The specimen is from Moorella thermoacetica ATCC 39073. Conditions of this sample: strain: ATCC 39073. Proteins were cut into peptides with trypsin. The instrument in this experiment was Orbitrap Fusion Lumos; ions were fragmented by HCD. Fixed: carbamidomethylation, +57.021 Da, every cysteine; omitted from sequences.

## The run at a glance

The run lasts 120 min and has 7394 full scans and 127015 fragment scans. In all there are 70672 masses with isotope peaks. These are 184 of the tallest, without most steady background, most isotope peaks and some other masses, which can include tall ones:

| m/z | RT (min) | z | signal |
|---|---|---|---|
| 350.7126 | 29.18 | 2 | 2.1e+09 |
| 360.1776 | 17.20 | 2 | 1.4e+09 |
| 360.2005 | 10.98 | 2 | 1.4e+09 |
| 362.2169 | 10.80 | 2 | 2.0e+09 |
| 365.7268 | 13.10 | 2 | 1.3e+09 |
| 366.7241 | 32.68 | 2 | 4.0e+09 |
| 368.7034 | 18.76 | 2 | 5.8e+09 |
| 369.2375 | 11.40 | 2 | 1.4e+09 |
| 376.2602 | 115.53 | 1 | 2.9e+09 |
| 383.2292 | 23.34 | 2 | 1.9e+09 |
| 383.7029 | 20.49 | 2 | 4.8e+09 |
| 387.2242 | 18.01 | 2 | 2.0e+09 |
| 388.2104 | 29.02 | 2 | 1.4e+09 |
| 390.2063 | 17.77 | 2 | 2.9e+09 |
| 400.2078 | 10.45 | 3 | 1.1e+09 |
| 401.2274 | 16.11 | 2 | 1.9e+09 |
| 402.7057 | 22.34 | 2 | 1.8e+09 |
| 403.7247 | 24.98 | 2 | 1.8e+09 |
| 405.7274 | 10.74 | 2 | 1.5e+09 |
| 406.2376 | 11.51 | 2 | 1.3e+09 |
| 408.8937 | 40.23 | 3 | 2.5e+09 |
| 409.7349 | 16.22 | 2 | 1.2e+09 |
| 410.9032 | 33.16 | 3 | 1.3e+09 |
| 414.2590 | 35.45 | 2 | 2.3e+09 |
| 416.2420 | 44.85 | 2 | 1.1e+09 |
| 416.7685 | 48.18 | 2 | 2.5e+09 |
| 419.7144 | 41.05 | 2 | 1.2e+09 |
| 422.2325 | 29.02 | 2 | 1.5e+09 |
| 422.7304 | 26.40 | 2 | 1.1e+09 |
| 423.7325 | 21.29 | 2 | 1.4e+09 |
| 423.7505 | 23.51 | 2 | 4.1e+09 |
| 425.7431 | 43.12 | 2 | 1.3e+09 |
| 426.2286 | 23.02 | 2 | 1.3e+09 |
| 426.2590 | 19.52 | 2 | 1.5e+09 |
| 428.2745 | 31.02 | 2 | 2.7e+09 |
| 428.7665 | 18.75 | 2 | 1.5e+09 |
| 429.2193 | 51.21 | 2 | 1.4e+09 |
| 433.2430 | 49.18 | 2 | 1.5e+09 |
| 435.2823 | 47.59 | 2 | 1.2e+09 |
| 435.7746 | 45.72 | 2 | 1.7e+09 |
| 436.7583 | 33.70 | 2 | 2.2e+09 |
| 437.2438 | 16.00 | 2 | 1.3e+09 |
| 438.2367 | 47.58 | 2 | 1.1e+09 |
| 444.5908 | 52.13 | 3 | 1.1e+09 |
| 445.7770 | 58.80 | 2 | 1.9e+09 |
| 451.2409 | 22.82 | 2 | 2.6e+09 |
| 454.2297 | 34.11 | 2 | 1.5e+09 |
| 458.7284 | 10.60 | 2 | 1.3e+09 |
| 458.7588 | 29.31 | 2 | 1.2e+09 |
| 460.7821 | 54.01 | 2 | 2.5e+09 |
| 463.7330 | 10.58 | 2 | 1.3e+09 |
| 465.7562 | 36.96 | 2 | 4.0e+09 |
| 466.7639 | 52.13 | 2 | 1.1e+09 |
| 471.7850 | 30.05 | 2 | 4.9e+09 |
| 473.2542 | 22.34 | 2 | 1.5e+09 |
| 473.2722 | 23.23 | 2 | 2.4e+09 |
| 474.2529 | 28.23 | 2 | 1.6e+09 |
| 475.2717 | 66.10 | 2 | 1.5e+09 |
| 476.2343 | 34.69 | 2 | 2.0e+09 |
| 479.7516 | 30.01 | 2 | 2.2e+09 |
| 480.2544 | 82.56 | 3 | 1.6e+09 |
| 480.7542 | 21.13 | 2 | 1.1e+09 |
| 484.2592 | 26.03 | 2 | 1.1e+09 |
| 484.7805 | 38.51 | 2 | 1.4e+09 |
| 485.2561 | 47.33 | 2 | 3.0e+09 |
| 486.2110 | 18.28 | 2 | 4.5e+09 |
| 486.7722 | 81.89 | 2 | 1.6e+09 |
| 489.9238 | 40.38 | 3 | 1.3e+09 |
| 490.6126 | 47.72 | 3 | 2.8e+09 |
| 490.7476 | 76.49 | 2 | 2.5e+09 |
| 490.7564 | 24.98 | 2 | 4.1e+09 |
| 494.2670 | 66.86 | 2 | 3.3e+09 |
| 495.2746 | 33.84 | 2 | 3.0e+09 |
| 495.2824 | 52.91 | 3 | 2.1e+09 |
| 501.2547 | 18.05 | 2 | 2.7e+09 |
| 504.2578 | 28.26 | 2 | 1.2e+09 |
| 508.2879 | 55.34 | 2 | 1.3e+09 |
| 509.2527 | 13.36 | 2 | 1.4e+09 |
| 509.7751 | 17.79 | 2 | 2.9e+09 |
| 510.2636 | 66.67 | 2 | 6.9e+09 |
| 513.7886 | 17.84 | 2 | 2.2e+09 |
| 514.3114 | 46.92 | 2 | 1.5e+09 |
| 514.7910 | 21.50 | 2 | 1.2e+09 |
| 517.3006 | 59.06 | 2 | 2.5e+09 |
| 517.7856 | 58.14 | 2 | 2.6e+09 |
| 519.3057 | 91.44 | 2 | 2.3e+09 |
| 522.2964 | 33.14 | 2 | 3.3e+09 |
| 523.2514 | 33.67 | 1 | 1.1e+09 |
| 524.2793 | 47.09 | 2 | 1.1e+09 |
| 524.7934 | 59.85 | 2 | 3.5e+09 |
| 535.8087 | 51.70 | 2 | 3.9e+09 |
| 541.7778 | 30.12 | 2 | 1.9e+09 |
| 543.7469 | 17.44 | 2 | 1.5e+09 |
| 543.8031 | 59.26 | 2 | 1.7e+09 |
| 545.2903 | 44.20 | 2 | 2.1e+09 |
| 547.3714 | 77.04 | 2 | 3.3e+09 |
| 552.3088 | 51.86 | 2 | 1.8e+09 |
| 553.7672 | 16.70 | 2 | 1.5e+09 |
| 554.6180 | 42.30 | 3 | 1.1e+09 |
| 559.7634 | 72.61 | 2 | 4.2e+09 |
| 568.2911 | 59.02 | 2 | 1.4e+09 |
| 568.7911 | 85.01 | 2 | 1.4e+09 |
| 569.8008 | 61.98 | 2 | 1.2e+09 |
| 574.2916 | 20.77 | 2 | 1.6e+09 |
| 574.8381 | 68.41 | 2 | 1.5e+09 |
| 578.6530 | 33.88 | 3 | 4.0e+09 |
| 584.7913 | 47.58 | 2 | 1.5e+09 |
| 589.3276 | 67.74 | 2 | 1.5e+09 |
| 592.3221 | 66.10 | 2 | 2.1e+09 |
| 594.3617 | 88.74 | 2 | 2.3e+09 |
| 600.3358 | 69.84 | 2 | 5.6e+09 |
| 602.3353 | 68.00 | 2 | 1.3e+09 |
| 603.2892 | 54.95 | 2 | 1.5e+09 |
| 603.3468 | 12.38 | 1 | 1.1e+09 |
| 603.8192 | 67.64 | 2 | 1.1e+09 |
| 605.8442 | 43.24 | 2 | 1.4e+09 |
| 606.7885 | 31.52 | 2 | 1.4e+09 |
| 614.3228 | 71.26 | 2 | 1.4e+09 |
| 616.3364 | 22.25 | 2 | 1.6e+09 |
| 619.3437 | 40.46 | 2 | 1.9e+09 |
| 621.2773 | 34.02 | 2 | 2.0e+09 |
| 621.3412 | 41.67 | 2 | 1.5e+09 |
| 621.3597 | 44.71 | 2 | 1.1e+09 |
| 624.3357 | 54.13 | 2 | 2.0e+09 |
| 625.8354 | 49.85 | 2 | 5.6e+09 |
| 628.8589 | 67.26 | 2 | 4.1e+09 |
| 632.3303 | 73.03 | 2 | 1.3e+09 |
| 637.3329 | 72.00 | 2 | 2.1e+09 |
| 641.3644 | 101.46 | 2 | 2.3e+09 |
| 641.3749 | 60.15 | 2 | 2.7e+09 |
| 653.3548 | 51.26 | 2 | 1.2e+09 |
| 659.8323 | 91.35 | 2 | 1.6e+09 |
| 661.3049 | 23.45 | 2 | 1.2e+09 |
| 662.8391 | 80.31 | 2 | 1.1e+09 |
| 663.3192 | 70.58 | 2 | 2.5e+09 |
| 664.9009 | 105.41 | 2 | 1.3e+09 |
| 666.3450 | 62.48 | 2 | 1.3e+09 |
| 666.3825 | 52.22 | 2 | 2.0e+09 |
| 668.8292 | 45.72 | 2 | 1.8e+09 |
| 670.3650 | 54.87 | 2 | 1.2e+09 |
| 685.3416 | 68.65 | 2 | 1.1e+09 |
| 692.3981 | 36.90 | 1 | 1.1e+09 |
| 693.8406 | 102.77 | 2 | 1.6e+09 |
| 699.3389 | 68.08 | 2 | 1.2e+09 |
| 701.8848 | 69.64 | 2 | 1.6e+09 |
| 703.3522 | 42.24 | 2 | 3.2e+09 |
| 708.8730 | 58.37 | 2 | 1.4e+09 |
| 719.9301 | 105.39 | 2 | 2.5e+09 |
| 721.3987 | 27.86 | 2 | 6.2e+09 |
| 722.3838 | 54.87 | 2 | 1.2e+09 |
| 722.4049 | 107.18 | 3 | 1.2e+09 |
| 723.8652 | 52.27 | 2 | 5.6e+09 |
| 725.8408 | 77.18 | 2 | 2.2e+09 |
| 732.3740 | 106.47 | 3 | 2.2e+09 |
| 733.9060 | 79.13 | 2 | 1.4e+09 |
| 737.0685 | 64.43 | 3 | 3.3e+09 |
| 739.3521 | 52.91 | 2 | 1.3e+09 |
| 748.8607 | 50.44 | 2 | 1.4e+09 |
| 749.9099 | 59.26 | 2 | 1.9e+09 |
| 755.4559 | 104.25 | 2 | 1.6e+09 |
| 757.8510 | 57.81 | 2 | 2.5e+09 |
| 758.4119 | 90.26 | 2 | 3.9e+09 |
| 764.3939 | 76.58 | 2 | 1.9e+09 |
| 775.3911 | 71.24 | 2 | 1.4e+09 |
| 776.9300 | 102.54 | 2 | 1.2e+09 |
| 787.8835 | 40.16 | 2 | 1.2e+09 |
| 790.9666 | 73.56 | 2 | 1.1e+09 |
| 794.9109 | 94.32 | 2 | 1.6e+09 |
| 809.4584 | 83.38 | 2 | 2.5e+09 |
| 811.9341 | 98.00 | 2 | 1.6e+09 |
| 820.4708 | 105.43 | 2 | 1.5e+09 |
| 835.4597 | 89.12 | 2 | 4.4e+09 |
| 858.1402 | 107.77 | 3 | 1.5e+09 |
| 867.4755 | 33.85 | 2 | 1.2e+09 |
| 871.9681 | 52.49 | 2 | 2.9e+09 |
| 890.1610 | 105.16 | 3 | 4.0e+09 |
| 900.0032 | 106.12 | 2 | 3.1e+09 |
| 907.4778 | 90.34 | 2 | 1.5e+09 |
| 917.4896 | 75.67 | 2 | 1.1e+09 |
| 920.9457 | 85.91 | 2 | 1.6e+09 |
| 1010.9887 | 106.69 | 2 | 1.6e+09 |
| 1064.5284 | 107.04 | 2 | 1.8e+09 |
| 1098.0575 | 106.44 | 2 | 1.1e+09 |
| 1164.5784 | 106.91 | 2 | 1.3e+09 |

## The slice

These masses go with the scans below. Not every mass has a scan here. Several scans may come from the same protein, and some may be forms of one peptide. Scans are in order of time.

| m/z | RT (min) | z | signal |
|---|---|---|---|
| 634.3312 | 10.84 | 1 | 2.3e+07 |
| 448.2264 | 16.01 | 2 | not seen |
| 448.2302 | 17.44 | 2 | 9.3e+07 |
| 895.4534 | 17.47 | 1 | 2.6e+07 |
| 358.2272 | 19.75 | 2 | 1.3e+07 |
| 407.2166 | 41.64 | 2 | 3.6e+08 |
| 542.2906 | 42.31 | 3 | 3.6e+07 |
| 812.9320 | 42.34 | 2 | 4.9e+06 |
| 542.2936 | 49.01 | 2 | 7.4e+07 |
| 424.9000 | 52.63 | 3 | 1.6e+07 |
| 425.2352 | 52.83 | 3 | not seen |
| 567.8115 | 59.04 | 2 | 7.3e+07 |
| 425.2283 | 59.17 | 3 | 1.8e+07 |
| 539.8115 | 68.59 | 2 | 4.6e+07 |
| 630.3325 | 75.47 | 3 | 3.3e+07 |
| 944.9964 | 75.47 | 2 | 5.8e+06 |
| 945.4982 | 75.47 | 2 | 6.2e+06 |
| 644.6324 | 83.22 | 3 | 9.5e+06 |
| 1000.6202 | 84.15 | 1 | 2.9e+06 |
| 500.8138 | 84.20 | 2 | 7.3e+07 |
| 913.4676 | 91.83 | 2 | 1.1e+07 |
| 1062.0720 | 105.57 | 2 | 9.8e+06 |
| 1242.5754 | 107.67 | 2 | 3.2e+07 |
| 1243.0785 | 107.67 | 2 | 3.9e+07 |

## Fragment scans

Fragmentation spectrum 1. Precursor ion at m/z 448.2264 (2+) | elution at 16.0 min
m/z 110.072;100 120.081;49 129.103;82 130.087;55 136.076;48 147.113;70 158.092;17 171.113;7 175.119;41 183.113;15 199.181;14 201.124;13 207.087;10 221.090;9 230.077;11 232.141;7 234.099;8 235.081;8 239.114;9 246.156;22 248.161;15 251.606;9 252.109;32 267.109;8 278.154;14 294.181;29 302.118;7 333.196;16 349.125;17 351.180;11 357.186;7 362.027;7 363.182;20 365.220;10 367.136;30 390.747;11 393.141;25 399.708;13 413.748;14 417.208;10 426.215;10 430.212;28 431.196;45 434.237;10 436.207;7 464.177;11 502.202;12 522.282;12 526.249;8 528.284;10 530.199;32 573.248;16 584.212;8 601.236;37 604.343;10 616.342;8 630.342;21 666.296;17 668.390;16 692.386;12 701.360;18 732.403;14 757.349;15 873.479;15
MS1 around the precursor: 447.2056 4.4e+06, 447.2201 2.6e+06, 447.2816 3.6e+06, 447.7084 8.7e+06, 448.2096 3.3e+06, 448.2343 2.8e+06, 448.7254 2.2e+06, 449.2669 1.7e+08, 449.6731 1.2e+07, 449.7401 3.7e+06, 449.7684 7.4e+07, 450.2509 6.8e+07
Matches:
1) NAAIYDTK | 90%
From: Glutamate--tRNA ligase (gltX, Q2RJE3)
What each peak is:
147.113: y1
248.161: y2
363.182: y3
526.249: y4
129.103: y1-H2O
130.087: y1-NH3
239.114: b3-H2O
158.092: a2
136.076: imm(Y)
Likely interfering peptide: HNDYAFK/2 at m/z 447.71, with b2 252.109, y2 294.181, y3 365.220, b3 367.136, y4 528.284, b4 530.199, b5 601.236, y6 757.349

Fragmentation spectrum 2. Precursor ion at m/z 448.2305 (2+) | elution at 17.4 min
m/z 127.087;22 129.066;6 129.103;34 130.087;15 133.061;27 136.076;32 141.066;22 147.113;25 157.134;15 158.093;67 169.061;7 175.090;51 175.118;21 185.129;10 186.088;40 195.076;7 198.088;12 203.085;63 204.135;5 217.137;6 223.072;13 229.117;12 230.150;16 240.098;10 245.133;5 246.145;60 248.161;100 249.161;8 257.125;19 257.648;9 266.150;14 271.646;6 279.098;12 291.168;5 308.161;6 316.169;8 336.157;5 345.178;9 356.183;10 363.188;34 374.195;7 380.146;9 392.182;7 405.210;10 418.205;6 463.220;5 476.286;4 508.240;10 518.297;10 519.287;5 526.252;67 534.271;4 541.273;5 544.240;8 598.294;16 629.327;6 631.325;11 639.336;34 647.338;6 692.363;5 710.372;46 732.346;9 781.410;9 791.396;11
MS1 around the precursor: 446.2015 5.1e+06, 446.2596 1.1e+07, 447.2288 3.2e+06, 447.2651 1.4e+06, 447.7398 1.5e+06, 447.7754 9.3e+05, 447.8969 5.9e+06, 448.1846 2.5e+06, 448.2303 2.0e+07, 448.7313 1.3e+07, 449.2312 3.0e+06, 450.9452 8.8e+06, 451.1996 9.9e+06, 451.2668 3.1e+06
Same precursor as scan 1. The peaks in common include that scan's y1, y2, y3 and y4.
Matches:
1) NAAIYDTK | 99%
From: Glutamate--tRNA ligase (gltX, Q2RJE3)
What each peak is:
147.113: y1
248.161: y2
363.188: y3
526.252: y4
639.336: y5
710.372: y6
781.410: y7
186.088: b2
257.125: b3
129.103: y1-H2O
130.087: y1-NH3
230.150: y2-H2O
345.178: y3-H2O
508.240: y4-H2O
692.363: y6-H2O
169.061: b2-NH3
240.098: b3-NH3
158.093: a2
157.134: int. AI-CO
185.129: int. AI
279.098: int. YD
380.146: int. YDT
392.182: int. IYD
463.220: int. AIYD
136.076: imm(Y)
Likely interfering peptide: ASRPEGPELTER/3 at m/z 447.90, with y1 175.118, y3 405.210, y4 518.297, b5 541.273, b6 598.294, y5 647.338

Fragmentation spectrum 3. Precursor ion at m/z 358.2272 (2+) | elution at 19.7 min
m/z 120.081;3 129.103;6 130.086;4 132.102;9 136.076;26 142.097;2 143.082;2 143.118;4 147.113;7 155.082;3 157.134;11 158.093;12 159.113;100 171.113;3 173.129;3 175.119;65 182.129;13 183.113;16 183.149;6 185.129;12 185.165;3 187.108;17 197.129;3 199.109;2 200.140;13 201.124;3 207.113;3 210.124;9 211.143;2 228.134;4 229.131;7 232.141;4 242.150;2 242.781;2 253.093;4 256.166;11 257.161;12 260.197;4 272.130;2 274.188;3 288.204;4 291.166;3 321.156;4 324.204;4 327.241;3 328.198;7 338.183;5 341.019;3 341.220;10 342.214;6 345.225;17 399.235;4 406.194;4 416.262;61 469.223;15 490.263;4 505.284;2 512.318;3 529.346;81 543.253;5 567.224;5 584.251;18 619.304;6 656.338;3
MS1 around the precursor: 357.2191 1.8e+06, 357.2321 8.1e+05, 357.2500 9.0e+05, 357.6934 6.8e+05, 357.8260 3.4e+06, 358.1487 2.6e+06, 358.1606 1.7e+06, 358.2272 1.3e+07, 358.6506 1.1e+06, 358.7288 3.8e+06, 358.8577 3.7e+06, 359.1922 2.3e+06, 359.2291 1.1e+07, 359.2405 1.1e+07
Matches:
1) SVIAAVR | 99%
From: Glutamate--tRNA ligase (gltX, Q2RJE3)
What each peak is:
175.119: y1
274.188: y2
345.225: y3
416.262: y4
529.346: y5
187.108: b2
158.093: y1-NH3
257.161: y2-NH3
328.198: y3-NH3
399.235: y4-NH3
512.318: y5-NH3
159.113: a2
143.082: int. AA
143.118: int. AV-CO
157.134: int. IA-CO
171.113: int. AV
185.129: int. IA
242.150: int. AAV
256.166: int. IAA

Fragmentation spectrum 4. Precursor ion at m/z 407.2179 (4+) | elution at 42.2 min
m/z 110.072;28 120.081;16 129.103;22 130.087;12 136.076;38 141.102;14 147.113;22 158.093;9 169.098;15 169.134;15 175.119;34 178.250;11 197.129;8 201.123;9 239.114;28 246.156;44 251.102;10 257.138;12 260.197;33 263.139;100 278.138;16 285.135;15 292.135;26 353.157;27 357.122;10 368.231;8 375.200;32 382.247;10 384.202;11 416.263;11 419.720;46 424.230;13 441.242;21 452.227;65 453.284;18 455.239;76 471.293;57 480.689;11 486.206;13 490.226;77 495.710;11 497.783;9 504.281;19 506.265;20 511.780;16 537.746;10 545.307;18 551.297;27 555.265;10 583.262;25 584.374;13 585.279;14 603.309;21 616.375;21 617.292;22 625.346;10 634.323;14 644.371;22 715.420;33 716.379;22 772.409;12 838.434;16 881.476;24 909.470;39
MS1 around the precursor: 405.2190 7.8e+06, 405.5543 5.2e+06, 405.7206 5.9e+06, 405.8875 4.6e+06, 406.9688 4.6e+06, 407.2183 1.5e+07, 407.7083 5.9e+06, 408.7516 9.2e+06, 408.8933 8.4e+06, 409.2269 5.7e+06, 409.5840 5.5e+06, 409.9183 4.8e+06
Matches:
1) HFTRPGAAALLDEAR via the M+1 peak | 90%
From: Glutamate--tRNA ligase (gltX, Q2RJE3)
What each peak is:
175.119: y1
246.156: y2
375.200: y3
490.226: y4
603.309: y5
285.135: b2
384.202: b7 2+
838.434: b8
419.720: b8 2+
909.470: b9
455.239: b9 2+
511.780: b10 2+
158.093: y1-NH3
257.138: a2
881.476: a9
110.072: imm(H)
120.081: imm(F)

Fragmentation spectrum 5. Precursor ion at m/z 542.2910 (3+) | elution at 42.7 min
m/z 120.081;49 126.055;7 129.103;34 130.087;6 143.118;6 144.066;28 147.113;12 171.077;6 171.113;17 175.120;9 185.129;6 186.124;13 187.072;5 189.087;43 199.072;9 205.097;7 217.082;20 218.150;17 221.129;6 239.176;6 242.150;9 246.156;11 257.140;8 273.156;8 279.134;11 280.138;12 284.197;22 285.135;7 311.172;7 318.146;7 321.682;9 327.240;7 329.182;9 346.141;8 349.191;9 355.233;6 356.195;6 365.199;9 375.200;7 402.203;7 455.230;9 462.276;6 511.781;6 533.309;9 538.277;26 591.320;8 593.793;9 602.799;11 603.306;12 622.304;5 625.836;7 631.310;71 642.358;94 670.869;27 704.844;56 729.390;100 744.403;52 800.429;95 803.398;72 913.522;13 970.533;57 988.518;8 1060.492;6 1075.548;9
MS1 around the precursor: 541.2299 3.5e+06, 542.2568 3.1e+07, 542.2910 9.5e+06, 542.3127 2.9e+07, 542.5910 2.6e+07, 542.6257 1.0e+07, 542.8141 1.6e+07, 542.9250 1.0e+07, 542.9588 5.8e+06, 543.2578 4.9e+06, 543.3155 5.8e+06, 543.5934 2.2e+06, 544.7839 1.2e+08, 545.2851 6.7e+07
Matches:
1) HFTRPGAAALLDEAR | 99%
From: Glutamate--tRNA ligase (gltX, Q2RJE3)
What each peak is:
175.120: y1
246.156: y2
375.200: y3
603.306: y5
670.869: y13 2+
744.403: y14 2+
285.135: b2
511.781: b10 2+
625.836: b12 2+
257.140: a2
120.081: imm(F)
Likely interfering peptide: DTFGESGKPDELMAK/3 at m/z 542.26, with y1 147.113, b2 217.082, y2 218.150, y3 349.191, y4 462.276, y5 591.320, y7 803.398, y9 988.518, y10 1075.548

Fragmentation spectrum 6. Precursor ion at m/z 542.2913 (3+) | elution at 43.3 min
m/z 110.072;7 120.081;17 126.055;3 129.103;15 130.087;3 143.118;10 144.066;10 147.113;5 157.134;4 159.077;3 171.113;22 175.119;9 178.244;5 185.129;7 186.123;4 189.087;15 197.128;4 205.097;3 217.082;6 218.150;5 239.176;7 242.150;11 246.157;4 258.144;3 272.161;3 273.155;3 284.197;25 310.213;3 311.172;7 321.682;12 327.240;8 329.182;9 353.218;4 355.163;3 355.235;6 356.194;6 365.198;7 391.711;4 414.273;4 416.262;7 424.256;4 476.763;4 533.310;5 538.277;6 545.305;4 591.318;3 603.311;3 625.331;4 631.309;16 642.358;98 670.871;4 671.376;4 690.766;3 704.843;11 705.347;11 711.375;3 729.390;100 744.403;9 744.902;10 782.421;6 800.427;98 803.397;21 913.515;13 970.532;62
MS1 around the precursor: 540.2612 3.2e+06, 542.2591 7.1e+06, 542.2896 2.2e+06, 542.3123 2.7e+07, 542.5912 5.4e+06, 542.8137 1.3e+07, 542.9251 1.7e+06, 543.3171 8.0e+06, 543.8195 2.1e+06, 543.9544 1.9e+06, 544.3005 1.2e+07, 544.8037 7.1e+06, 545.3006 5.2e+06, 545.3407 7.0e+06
The same precursor as scan 5. Recurring here: scan 5's y1, y2, y5, y13 2+ and y14 2+.
Matches:
1) HFTRPGAAALLDEAR | 90%
From: Glutamate--tRNA ligase (gltX, Q2RJE3)
What each peak is:
175.119: y1
246.157: y2
603.311: y5
670.871: y13 2+
744.403: y14 2+
110.072: imm(H)
120.081: imm(F)
671.376: y13 2+ isotope
744.902: y14 2+ isotope
Likely interfering peptide: IGLASPEQIR/2 at m/z 542.31, with b2 171.113, b3 284.197, b4 355.235, y3 416.262, y4 545.305, y5 642.358, y6 729.390, y7 800.427, y8 913.515, y9 970.532

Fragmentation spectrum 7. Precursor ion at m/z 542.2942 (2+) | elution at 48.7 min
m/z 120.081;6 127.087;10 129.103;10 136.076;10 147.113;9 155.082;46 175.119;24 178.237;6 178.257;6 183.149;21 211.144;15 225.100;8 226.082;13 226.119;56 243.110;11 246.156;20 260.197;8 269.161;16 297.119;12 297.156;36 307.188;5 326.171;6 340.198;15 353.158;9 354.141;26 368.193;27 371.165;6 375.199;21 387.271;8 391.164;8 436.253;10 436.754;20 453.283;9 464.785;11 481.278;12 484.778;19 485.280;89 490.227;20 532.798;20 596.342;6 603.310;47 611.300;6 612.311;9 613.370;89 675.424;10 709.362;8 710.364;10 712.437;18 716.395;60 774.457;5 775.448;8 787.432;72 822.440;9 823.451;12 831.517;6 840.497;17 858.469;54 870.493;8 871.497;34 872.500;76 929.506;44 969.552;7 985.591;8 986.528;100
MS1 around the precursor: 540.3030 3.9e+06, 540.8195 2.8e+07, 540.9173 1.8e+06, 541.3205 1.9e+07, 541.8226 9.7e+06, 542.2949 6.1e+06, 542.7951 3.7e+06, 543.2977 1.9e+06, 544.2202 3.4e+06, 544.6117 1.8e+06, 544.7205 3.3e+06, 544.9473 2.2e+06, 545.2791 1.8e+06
Relative to scan 5, this peptide measures about 541.28 Da lighter. The peaks in common include scan 5's y1, y2, y3 and y5.
Matches:
1) PGAAALLDEAR | 99%
From: Glutamate--tRNA ligase (gltX, Q2RJE3)
What each peak is:
175.119: y1
246.156: y2
375.199: y3
490.227: y4
603.310: y5
716.395: y6
787.432: y7
858.469: y8
929.506: y9
986.528: y10
155.082: b2
226.119: b3
297.156: b4
368.193: b5
481.278: b6
127.087: a2
269.161: a4
340.198: a5
453.283: a6

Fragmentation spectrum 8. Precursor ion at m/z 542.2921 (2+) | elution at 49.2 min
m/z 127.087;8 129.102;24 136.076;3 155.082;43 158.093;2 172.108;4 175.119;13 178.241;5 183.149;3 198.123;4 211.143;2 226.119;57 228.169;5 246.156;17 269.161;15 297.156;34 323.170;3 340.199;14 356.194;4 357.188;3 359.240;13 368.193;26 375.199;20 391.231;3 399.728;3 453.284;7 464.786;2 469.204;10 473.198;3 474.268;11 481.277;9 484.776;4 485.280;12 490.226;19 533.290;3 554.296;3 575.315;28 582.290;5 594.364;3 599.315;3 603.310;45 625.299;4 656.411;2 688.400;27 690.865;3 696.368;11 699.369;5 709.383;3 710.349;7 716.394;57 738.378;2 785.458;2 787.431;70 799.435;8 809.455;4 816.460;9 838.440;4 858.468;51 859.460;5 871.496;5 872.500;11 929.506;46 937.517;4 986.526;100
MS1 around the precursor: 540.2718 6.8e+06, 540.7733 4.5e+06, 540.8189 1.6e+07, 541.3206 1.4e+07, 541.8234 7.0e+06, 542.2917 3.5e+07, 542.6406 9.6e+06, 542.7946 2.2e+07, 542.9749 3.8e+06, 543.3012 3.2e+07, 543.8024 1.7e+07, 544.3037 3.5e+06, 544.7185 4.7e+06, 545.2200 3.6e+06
The same precursor as scan 7 and at about the same time. Recurring here: that scan's y3, y4, y5, y6, y7, y8, y9 and y10.
Matches:
1) PGAAALLDEAR | 99%
From: Glutamate--tRNA ligase (gltX, Q2RJE3)
What each peak is:
175.119: y1
246.156: y2
375.199: y3
490.226: y4
603.310: y5
716.394: y6
787.431: y7
858.468: y8
929.506: y9
986.526: y10
155.082: b2
226.119: b3
297.156: b4
368.193: b5
481.277: b6
594.364: b7
709.383: b8
158.093: y1-NH3
357.188: y3-H2O
473.198: y4-NH3
699.369: y6-NH3
127.087: a2
198.123: a3
269.161: a4
340.199: a5
453.284: a6
533.290: prec-H2O 2+

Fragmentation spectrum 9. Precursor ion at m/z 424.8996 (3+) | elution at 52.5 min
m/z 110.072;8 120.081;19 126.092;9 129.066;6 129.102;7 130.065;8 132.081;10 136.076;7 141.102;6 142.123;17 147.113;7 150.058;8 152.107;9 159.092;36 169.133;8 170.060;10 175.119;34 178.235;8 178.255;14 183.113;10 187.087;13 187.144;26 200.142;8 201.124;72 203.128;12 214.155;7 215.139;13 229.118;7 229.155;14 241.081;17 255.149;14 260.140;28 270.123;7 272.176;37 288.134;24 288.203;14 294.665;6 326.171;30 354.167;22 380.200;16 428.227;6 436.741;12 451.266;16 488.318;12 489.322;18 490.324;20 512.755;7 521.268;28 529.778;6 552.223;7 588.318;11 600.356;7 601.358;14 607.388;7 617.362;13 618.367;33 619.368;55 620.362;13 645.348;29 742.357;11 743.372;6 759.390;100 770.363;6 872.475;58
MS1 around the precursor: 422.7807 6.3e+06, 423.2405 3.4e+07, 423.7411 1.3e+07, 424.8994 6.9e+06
Matches:
1) LTWINGHYLR | 99%
From: Glutamate--tRNA ligase (gltX, Q2RJE3)
What each peak is:
175.119: y1
288.203: y2
451.266: y3
294.665: y4 2+
645.348: y5
759.390: y6
380.200: y6 2+
872.475: y7
436.741: y7 2+
529.778: y8 2+
215.139: b2
742.357: y6-NH3
428.227: y7-NH3 2+
521.268: y8-NH3 2+
187.144: a2
110.072: imm(H)
136.076: imm(Y)
159.092: imm(W)

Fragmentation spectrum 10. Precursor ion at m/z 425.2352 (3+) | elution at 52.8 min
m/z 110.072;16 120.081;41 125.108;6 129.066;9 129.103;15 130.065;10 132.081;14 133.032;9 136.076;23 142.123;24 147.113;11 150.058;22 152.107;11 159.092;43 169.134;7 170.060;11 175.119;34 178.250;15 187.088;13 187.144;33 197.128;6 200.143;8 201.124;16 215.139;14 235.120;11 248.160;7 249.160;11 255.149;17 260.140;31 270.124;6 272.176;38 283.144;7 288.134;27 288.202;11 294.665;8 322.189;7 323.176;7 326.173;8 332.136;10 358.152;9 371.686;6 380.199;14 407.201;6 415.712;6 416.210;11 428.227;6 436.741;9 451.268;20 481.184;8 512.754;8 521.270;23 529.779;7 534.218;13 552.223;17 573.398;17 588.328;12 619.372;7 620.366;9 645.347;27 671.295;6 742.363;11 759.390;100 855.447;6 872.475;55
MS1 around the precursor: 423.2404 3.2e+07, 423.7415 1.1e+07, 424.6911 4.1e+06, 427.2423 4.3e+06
Matches:
1) LTWINGHYLR via the M+1 peak | 99%
From: Glutamate--tRNA ligase (gltX, Q2RJE3)
What each peak is:
175.119: y1
288.202: y2
451.268: y3
588.328: y4
294.665: y4 2+
645.347: y5
323.176: y5 2+
759.390: y6
380.199: y6 2+
872.475: y7
436.741: y7 2+
529.779: y8 2+
215.139: b2
742.363: y6-NH3
371.686: y6-NH3 2+
855.447: y7-NH3
428.227: y7-NH3 2+
521.270: y8-NH3 2+
197.128: b2-H2O
187.144: a2
260.140: int. TW-CO
270.124: int. TW-H2O
288.134: int. TW
358.152: int. GHY
110.072: imm(H)
136.076: imm(Y)
159.092: imm(W)

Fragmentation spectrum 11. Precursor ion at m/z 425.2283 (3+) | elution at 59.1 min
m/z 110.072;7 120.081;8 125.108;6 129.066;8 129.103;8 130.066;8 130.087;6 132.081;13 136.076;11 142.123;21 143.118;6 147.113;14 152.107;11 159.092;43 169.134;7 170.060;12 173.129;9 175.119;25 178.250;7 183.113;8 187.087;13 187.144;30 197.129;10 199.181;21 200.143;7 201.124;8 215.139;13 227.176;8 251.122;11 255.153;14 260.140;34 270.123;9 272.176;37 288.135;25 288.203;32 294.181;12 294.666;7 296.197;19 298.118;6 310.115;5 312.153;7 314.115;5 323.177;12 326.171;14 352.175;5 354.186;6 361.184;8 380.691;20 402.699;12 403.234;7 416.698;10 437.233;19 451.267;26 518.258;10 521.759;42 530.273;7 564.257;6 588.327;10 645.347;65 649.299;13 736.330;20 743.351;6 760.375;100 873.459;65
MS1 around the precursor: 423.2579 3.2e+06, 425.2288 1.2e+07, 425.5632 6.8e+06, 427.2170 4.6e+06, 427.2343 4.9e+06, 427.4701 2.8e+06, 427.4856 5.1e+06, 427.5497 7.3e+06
Compared with scan 9, this peptide measures about 0.99 Da heavier. The peaks in common include scan 9's b2, y1, y2, y3, y4 2+ and y5. Moved by the same mass, divided by the ion's charge: scan 9's y6 to 760.375, y6 2+ to 380.691, y7 to 873.459, y7 2+ to 437.233, y8 2+ to 530.273.
Matches:
1) LTWIN(deam)GHYLR | 99%
From: Glutamate--tRNA ligase (gltX, Q2RJE3)
What each peak is:
175.119: y1
288.203: y2
451.267: y3
588.327: y4
294.666: y4 2+
645.347: y5
323.177: y5 2+
760.375: y6
380.691: y6 2+
873.459: y7
437.233: y7 2+
530.273: y8 2+
215.139: b2
743.351: y6-NH3
521.759: y8-NH3 2+
197.129: b2-H2O
187.144: a2
260.140: int. TW-CO
270.123: int. TW-H2O
288.135: int. TW
310.115: int. N(deam)GH
110.072: imm(H)
136.076: imm(Y)
159.092: imm(W)

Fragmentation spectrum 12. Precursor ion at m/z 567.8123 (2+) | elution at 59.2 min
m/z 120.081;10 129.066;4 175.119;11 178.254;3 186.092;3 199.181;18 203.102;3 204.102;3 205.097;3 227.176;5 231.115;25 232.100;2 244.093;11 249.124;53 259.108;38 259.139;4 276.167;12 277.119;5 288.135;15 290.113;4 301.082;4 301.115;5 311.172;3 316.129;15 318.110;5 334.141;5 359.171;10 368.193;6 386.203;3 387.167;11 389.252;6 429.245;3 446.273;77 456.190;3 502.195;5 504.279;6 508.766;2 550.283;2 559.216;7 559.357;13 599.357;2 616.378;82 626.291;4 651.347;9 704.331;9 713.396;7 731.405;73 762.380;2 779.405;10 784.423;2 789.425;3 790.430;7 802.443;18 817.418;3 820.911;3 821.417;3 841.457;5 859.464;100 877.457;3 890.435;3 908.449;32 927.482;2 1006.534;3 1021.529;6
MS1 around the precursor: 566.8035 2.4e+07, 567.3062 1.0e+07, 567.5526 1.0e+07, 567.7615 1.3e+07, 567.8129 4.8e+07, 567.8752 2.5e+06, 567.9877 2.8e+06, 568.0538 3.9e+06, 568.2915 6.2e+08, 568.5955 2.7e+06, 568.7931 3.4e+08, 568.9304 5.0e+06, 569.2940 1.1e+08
Matches:
1) IIEQFSLER | 90%
From: Glutamate--tRNA ligase (gltX, Q2RJE3)
What each peak is:
175.119: y1
504.279: y4
651.347: y5
779.405: y6
908.449: y7
1021.529: y8
227.176: b2
762.380: y6-NH3
890.435: y7-H2O
199.181: a2
120.081: imm(F)
Likely interfering peptide: EFGADGIGLTR/2 at m/z 568.29, with y2 276.167, b2 277.119, b3 334.141, y3 389.252, y4 446.273, y5 559.357, y6 616.378, y7 731.405, y8 802.443, y9 859.464, y10 1006.534

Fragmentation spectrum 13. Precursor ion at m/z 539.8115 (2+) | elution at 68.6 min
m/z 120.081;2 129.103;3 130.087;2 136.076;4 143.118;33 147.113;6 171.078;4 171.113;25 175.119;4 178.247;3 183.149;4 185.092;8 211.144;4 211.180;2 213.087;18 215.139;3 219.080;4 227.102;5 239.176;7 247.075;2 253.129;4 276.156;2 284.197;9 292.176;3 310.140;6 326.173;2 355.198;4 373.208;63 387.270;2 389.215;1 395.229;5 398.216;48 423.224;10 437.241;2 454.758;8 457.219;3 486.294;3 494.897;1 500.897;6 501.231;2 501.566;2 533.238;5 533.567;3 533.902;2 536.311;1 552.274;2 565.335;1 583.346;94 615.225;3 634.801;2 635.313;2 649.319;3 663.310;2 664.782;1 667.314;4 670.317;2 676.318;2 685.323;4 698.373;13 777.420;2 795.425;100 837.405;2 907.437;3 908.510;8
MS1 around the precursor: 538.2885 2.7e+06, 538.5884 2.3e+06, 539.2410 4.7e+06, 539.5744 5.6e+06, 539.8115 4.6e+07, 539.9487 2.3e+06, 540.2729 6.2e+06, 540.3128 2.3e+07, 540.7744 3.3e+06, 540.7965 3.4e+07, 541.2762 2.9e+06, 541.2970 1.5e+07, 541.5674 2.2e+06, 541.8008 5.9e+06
Matches:
1) GLLPDPLPEK | 99%
From: Glutamate--tRNA ligase (gltX, Q2RJE3)
What each peak is:
147.113: y1
276.156: y2
373.208: y3
486.294: y4
583.346: y5
292.176: y5 2+
698.373: y6
795.425: y7
398.216: y7 2+
908.510: y8
454.758: y8 2+
171.113: b2
284.197: b3
129.103: y1-H2O
130.087: y1-NH3
355.198: y3-H2O
565.335: y5-H2O
777.420: y7-H2O
389.215: y7-H2O 2+
143.118: a2
183.149: int. LP-CO
185.092: int. PD-CO
211.144: int. LP
213.087: int. PD
227.102: int. PE
310.140: int. PDP
326.173: int. LPD
423.224: int. LPDP
437.241: int. PLPE
649.319: int. PDPLPE

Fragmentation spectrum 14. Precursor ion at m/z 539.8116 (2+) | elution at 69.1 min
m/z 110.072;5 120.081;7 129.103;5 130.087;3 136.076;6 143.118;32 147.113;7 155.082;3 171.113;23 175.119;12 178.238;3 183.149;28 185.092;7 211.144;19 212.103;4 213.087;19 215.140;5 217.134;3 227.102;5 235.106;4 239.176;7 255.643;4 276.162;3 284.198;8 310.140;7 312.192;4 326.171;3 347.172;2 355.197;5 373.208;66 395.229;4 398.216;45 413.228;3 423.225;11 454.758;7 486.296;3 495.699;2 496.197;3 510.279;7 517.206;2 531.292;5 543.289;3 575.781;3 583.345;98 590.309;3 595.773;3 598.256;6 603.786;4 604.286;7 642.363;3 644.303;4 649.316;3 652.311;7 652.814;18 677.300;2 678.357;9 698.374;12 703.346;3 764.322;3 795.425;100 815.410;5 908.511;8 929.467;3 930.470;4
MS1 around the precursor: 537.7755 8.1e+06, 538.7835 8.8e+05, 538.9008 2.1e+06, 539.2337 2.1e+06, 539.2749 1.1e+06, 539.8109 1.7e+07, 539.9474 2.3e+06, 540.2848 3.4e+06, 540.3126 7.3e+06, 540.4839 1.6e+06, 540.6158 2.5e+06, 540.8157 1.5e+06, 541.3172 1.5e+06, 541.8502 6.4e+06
The same precursor as scan 13. The peaks in common include that scan's y3, y4, y5, y6, y7, y7 2+, y8 and y8 2+.
Matches:
1) GLLPDPLPEK | 99%
From: Glutamate--tRNA ligase (gltX, Q2RJE3)
What each peak is:
147.113: y1
373.208: y3
486.296: y4
583.345: y5
698.374: y6
795.425: y7
398.216: y7 2+
908.511: y8
454.758: y8 2+
171.113: b2
284.198: b3
129.103: y1-H2O
130.087: y1-NH3
355.197: y3-H2O
143.118: a2
183.149: int. LP-CO
185.092: int. PD-CO
211.144: int. LP
213.087: int. PD
227.102: int. PE
310.140: int. PDP
326.171: int. LPD
423.225: int. LPDP
649.316: int. PDPLPE

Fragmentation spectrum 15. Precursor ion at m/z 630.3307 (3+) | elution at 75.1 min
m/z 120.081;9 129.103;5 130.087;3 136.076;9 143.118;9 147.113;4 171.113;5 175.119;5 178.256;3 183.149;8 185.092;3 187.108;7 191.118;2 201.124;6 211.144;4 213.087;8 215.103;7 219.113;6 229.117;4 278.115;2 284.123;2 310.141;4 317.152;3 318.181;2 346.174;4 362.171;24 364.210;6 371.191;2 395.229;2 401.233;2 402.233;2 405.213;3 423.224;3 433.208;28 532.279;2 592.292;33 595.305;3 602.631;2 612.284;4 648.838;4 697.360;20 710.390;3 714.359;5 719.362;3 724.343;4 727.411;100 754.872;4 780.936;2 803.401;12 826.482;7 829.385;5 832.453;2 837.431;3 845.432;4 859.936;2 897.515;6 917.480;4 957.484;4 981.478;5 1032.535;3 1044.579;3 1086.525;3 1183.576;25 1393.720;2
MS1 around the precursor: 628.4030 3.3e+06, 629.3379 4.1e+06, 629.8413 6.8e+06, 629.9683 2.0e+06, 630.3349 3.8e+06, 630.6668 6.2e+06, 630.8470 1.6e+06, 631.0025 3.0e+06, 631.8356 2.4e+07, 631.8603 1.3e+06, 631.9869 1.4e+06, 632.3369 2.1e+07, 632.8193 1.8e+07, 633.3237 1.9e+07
Compared with scan 14, the neutral mass is about 810.36 Da heavier. The peaks in common include scan 14's b2. Shifted by that mass, divided by the ion's charge: scan 14's y1 to 957.484 (y7 here), y3 to 1183.576 (y9 here), y5 to 1393.720 (y11 here), y7 2+ to 803.401 (y13 2+ here), y8 2+ to 859.936 (y14 2+ here).
Matches:
1) GLLPDPLPEKDYNYVR | 99%
From: Glutamate--tRNA ligase (gltX, Q2RJE3)
What each peak is:
175.119: y1
714.359: y5
829.385: y6
957.484: y7
1086.525: y8
1183.576: y9
592.292: y9 2+
648.838: y10 2+
1393.720: y11
697.360: y11 2+
754.872: y12 2+
803.401: y13 2+
859.936: y14 2+
171.113: b2
143.118: a2
310.141: int. PDP
423.224: int. LPDP
136.076: imm(Y)
Likely interfering peptide: DVFAVPGPITSR/2 at m/z 629.84, with b2 215.103, b3 362.171, b4 433.208, b5 532.279, y7 727.411, y8 826.482, y9 897.515, y10 1044.579

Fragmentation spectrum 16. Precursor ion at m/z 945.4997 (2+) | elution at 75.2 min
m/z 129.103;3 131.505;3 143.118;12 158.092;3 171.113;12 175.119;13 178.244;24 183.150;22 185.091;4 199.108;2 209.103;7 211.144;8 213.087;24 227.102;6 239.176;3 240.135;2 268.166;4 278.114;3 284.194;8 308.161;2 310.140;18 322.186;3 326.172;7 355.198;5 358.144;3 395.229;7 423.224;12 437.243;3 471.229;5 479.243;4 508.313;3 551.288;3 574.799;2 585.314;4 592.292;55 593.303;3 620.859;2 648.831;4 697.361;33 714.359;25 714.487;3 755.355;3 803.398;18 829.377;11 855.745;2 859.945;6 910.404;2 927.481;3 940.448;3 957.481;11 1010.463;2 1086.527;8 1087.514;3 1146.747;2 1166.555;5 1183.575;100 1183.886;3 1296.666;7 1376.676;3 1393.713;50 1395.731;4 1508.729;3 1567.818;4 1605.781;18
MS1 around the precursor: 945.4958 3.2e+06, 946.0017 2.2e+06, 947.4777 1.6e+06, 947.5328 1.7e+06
Matches:
1) GLLPDPLPEKDYNYVR via the M+1 peak | 99%
From: Glutamate--tRNA ligase (gltX, Q2RJE3)
What each peak is:
175.119: y1
437.243: y3
551.288: y4
714.359: y5
829.377: y6
957.481: y7
1086.527: y8
1183.575: y9
592.292: y9 2+
1296.666: y10
648.831: y10 2+
1393.713: y11
697.361: y11 2+
1508.729: y12
1605.781: y13
803.398: y13 2+
859.945: y14 2+
171.113: b2
284.194: b3
158.092: y1-NH3
940.448: y7-NH3
1166.555: y9-NH3
1376.676: y11-NH3
143.118: a2
183.150: int. LP-CO
185.091: int. PD-CO
199.108: int. PE-CO
211.144: int. LP
213.087: int. PD
227.102: int. PE
278.114: int. YN
310.140: int. PDP
326.172: int. LPD
355.198: int. PEK
423.224: int. LPDP

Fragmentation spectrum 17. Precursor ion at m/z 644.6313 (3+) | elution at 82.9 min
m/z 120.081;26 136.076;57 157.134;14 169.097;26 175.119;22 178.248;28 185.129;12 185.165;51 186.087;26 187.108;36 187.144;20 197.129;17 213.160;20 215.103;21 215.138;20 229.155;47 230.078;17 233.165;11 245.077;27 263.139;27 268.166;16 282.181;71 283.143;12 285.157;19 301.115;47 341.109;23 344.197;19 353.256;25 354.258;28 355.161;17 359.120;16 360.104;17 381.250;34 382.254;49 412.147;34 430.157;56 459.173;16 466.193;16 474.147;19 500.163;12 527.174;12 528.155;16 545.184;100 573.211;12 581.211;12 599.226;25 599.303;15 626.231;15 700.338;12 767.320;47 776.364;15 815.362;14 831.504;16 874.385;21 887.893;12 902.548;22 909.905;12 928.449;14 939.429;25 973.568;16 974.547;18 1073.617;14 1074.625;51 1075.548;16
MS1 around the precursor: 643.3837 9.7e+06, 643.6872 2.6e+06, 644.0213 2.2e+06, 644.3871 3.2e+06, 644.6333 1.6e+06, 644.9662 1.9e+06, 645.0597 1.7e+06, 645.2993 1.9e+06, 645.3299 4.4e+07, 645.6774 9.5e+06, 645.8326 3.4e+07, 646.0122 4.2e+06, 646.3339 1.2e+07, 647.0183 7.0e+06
Matches:
1) LATLPEFNAQAAEEAYR with a calcium ion in place of two protons (+37.947 Da) (unlocalised) | 25%
2) none of these | 75%
From: Glutamate--tRNA ligase (gltX, Q2RJE3), if the peptide is right
What each peak is:
175.119: y1
767.320: y13 2+
874.385: y15 2+
909.905: y16 2+
185.129: b2
268.166: b3-H2O
381.250: b4-H2O
157.134: a2
120.081: imm(F)
136.076: imm(Y)

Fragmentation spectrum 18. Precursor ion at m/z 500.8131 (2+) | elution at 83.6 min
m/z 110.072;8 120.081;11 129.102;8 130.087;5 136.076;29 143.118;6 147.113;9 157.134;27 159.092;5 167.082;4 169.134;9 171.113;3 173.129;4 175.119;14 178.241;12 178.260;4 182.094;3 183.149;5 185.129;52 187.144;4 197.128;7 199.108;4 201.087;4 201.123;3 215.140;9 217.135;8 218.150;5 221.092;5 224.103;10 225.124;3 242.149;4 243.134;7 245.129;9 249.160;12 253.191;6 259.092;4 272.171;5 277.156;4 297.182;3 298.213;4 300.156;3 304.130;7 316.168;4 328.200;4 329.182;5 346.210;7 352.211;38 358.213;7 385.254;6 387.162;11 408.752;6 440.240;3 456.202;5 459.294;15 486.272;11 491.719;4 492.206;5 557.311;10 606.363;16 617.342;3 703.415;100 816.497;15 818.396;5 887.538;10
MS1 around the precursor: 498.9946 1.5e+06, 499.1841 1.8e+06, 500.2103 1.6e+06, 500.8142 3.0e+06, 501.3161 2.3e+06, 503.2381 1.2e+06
Matches:
1) LALPFLQAK | 99%
From: Glutamate--tRNA ligase (gltX, Q2RJE3)
What each peak is:
147.113: y1
218.150: y2
346.210: y3
459.294: y4
606.363: y5
703.415: y6
352.211: y6 2+
816.497: y7
408.752: y7 2+
887.538: y8
185.129: b2
298.213: b3
129.102: y1-H2O
130.087: y1-NH3
201.123: y2-NH3
328.200: y3-H2O
329.182: y3-NH3
157.134: a2
217.135: int. PF-CO
242.149: int. LQ
245.129: int. PF
358.213: int. LPF
486.272: int. PFLQ
557.311: int. PFLQA
120.081: imm(F)

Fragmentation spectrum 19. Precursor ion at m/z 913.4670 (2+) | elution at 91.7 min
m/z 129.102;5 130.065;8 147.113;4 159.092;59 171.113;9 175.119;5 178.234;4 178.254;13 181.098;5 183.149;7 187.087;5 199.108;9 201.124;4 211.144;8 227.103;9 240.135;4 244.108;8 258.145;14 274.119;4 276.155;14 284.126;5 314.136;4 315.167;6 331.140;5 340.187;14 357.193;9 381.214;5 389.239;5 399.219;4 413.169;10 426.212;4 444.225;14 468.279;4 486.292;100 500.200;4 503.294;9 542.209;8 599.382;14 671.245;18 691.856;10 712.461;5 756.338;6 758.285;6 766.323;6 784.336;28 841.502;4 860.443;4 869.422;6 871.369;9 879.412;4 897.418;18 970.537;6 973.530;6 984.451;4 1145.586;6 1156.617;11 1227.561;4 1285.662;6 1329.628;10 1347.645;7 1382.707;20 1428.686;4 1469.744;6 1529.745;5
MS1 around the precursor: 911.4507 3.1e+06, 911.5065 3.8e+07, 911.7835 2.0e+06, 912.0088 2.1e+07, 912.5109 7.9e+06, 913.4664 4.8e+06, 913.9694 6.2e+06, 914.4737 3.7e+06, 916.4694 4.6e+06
Matches:
1) LGWSPEGEEEIIPLEK | 99%
From: Glutamate--tRNA ligase (gltX, Q2RJE3)
What each peak is:
147.113: y1
276.155: y2
389.239: y3
486.292: y4
599.382: y5
712.461: y6
841.502: y7
970.537: y8
1156.617: y10
1285.662: y11
1382.707: y12
691.856: y12 2+
1469.744: y13
171.113: b2
357.193: b3
444.225: b4
1227.561: b11
129.102: y1-H2O
258.145: y2-H2O
468.279: y4-H2O
426.212: b4-H2O
183.149: int. IP-CO
199.108: int. PE-CO
211.144: int. IP
227.103: int. PE
244.108: int. GW
274.119: int. WS
284.126: int. PEG
314.136: int. SPE
331.140: int. GWS
340.187: int. PLE
413.169: int. PEGE
542.209: int. PEGEE
159.092: imm(W)

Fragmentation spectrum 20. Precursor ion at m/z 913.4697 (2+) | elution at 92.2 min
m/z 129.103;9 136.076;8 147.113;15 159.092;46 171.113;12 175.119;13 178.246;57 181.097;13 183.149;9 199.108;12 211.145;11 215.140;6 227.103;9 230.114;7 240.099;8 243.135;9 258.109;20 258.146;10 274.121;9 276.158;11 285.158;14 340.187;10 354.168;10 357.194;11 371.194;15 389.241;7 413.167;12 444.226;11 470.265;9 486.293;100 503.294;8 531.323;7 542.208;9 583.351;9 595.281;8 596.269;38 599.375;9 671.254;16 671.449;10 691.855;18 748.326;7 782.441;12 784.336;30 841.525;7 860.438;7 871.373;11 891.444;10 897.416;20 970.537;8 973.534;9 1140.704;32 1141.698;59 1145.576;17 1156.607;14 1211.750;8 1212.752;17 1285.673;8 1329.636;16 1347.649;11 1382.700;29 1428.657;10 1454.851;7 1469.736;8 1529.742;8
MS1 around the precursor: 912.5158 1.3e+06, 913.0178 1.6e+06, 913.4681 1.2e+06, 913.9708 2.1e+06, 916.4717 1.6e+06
Same precursor as scan 19. Shared peaks include scan 19's y4, y5, y8, y10, y11, y12, y12 2+ and y13.
Matches:
1) LGWSPEGEEEIIPLEK | 99%
From: Glutamate--tRNA ligase (gltX, Q2RJE3)
What each peak is:
147.113: y1
276.158: y2
389.241: y3
486.293: y4
599.375: y5
970.537: y8
1156.607: y10
1285.673: y11
1382.700: y12
691.855: y12 2+
1469.736: y13
171.113: b2
357.194: b3
444.226: b4
129.103: y1-H2O
258.146: y2-H2O
340.187: int. PLE
413.167: int. PEGE
542.208: int. PEGEE
671.254: int. PEGEEE
159.092: imm(W)

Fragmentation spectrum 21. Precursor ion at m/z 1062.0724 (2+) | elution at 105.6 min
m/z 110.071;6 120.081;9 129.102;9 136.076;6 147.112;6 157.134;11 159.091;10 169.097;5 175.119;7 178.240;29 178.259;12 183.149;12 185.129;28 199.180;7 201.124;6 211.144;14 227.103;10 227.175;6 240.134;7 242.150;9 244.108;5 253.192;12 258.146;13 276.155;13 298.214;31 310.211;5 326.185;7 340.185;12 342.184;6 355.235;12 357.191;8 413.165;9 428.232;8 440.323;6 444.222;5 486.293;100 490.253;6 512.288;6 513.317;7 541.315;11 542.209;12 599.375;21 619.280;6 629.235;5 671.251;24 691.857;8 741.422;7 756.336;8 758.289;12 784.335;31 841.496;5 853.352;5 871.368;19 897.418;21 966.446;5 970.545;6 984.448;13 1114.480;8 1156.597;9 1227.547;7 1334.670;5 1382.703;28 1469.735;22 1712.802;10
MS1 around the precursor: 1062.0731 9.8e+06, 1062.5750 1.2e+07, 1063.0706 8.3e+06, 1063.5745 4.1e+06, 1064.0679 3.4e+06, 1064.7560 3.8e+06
Relative to scan 20, this peptide measures about 297.21 Da heavier. Recurring here: scan 20's y2, y4, y5, y8, y10, y12, y12 2+ and y13. Shifted by that mass: scan 20's b4 to 741.422 (b7 here).
Matches:
1) LALLGWSPEGEEEIIPLEK | 99%
From: Glutamate--tRNA ligase (gltX, Q2RJE3)
What each peak is:
147.112: y1
276.155: y2
486.293: y4
599.375: y5
841.496: y7
970.545: y8
1156.597: y10
1382.703: y12
691.857: y12 2+
1469.735: y13
185.129: b2
298.214: b3
741.422: b7
129.102: y1-H2O
258.146: y2-H2O
157.134: a2
183.149: int. IP-CO
199.180: int. LL-CO
211.144: int. IP
227.103: int. PE
227.175: int. LL
244.108: int. GW
340.185: int. PLE
355.235: int. ALLG
357.191: int. LGW
413.165: int. PEGE
444.222: int. LGWS
542.209: int. PEGEE
671.251: int. PEGEEE
159.091: imm(W)

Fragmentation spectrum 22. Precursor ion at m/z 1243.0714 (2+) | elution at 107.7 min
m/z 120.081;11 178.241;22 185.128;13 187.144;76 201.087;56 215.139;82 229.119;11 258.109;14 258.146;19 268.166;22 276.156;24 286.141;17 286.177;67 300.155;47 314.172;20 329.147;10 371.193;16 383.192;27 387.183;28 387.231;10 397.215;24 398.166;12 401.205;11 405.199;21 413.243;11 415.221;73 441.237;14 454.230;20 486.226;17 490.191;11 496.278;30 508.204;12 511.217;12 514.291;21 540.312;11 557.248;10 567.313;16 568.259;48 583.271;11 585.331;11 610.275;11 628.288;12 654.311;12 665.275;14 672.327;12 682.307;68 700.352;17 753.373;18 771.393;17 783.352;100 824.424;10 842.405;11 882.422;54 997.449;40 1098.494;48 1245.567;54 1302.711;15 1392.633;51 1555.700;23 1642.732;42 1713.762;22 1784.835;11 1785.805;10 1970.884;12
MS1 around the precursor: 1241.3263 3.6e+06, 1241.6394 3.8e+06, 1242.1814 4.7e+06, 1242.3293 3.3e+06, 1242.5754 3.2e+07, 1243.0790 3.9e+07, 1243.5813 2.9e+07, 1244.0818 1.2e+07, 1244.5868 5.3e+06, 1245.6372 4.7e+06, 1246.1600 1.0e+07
Matches:
1) TLAEVADAASYFFTDVTNYEEK via the M+1 peak | 90%
From: Glutamate--tRNA ligase (gltX, Q2RJE3)
What each peak is:
276.156: y2
405.199: y3
568.259: y4
682.307: y5
783.352: y6
882.422: y7
997.449: y8
1098.494: y9
1245.567: y10
1392.633: y11
1555.700: y12
1642.732: y13
1713.762: y14
1970.884: y17
215.139: b2
286.177: b3
415.221: b4
514.291: b5
585.331: b6
700.352: b7
771.393: b8
258.146: y2-H2O
387.183: y3-H2O
665.275: y5-NH3
268.166: b3-H2O
397.215: b4-H2O
496.278: b5-H2O
567.313: b6-H2O
753.373: b8-H2O
824.424: b9-H2O
187.144: a2
185.128: int. LA
201.087: int. AE
229.119: int. EV
258.109: int. ADA
286.141: int. VAD
300.155: int. AEV
314.172: int. LAE
329.147: int. ADAA
371.193: int. AEVA
413.243: int. LAEV
508.204: int. TNYE
511.217: int. FFTD
120.081: imm(F)

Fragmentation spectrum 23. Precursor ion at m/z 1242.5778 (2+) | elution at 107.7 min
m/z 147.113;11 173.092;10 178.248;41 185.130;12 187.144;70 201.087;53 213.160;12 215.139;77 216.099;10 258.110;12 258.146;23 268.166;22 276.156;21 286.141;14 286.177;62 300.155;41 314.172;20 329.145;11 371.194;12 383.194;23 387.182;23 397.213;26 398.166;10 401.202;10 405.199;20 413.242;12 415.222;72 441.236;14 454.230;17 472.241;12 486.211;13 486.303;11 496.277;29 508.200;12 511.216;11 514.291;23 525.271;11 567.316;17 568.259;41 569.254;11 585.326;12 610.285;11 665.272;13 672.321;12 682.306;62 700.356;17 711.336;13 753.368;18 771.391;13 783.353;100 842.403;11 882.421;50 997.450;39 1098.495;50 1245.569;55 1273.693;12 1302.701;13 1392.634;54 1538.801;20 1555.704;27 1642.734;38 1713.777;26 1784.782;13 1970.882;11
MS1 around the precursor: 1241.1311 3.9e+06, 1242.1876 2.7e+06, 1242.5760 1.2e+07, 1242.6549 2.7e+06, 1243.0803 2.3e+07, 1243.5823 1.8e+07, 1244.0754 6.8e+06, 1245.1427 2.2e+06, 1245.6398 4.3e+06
Matches:
1) TLAEVADAASYFFTDVTNYEEK | 99%
From: Glutamate--tRNA ligase (gltX, Q2RJE3)
What each peak is:
147.113: y1
276.156: y2
405.199: y3
568.259: y4
682.306: y5
783.353: y6
882.421: y7
997.450: y8
1098.495: y9
1245.569: y10
1392.634: y11
1555.704: y12
1642.734: y13
1713.777: y14
1970.882: y17
215.139: b2
286.177: b3
415.222: b4
514.291: b5
585.326: b6
700.356: b7
771.391: b8
258.146: y2-H2O
387.182: y3-H2O
665.272: y5-NH3
268.166: b3-H2O
397.213: b4-H2O
496.277: b5-H2O
567.316: b6-H2O
187.144: a2
173.092: int. AE-CO
185.130: int. LA
201.087: int. AE
216.099: int. TN
258.110: int. ADA
286.141: int. VAD
300.155: int. AEV
314.172: int. LAE
329.145: int. ADAA
371.194: int. AEVA
413.242: int. LAEV

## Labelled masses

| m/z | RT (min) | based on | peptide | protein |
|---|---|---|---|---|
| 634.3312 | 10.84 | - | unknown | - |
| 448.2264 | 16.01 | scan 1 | NAAIYDTK | gltX |
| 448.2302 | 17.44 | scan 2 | NAAIYDTK | gltX |
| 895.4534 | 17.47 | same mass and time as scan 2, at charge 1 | NAAIYDTK | gltX |
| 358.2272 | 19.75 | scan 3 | SVIAAVR | gltX |
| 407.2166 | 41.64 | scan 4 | HFTRPGAAALLDEAR via the M+1 peak | gltX |
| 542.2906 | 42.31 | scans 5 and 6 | HFTRPGAAALLDEAR | gltX |
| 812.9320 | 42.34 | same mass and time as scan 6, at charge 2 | HFTRPGAAALLDEAR | gltX |
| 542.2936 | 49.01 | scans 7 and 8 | PGAAALLDEAR | gltX |
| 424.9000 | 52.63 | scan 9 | LTWINGHYLR | gltX |
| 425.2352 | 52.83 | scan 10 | LTWINGHYLR via the M+1 peak | gltX |
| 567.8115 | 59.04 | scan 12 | IIEQFSLER | gltX |
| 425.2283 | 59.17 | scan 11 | LTWIN(deam)GHYLR | gltX |
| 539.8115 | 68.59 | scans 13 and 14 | GLLPDPLPEK | gltX |
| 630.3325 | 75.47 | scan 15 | GLLPDPLPEKDYNYVR | gltX |
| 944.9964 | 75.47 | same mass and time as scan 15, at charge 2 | GLLPDPLPEKDYNYVR | gltX |
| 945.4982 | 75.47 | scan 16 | GLLPDPLPEKDYNYVR via the M+1 peak | gltX |
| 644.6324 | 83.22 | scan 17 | LATLPEFNAQAAEEAYR plus a calcium ion in place of two protons (+37.947 Da), site not determined (only a guess) | gltX, if the peptide is right |
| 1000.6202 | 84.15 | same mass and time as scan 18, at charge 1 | LALPFLQAK | gltX |
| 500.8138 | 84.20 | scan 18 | LALPFLQAK | gltX |
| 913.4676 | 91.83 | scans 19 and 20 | LGWSPEGEEEIIPLEK | gltX |
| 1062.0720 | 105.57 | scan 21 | LALLGWSPEGEEEIIPLEK | gltX |
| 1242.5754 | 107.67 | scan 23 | TLAEVADAASYFFTDVTNYEEK | gltX |
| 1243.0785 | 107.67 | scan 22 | TLAEVADAASYFFTDVTNYEEK via the M+1 peak | gltX |

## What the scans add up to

- Scans 1, 2, 3, 4, 5, 6, 7, 8, 9, 10, 11, 12, 13, 14, 15, 16, 18, 19, 20, 21, 22 and 23: 12 peptides of Glutamate--tRNA ligase (gltX, Q2RJE3). These scans cover residues 278-305, 309-316, 318-327, 337-368, 373-394 and 399-413 of its 490 residues. Scan 17 may belong here too.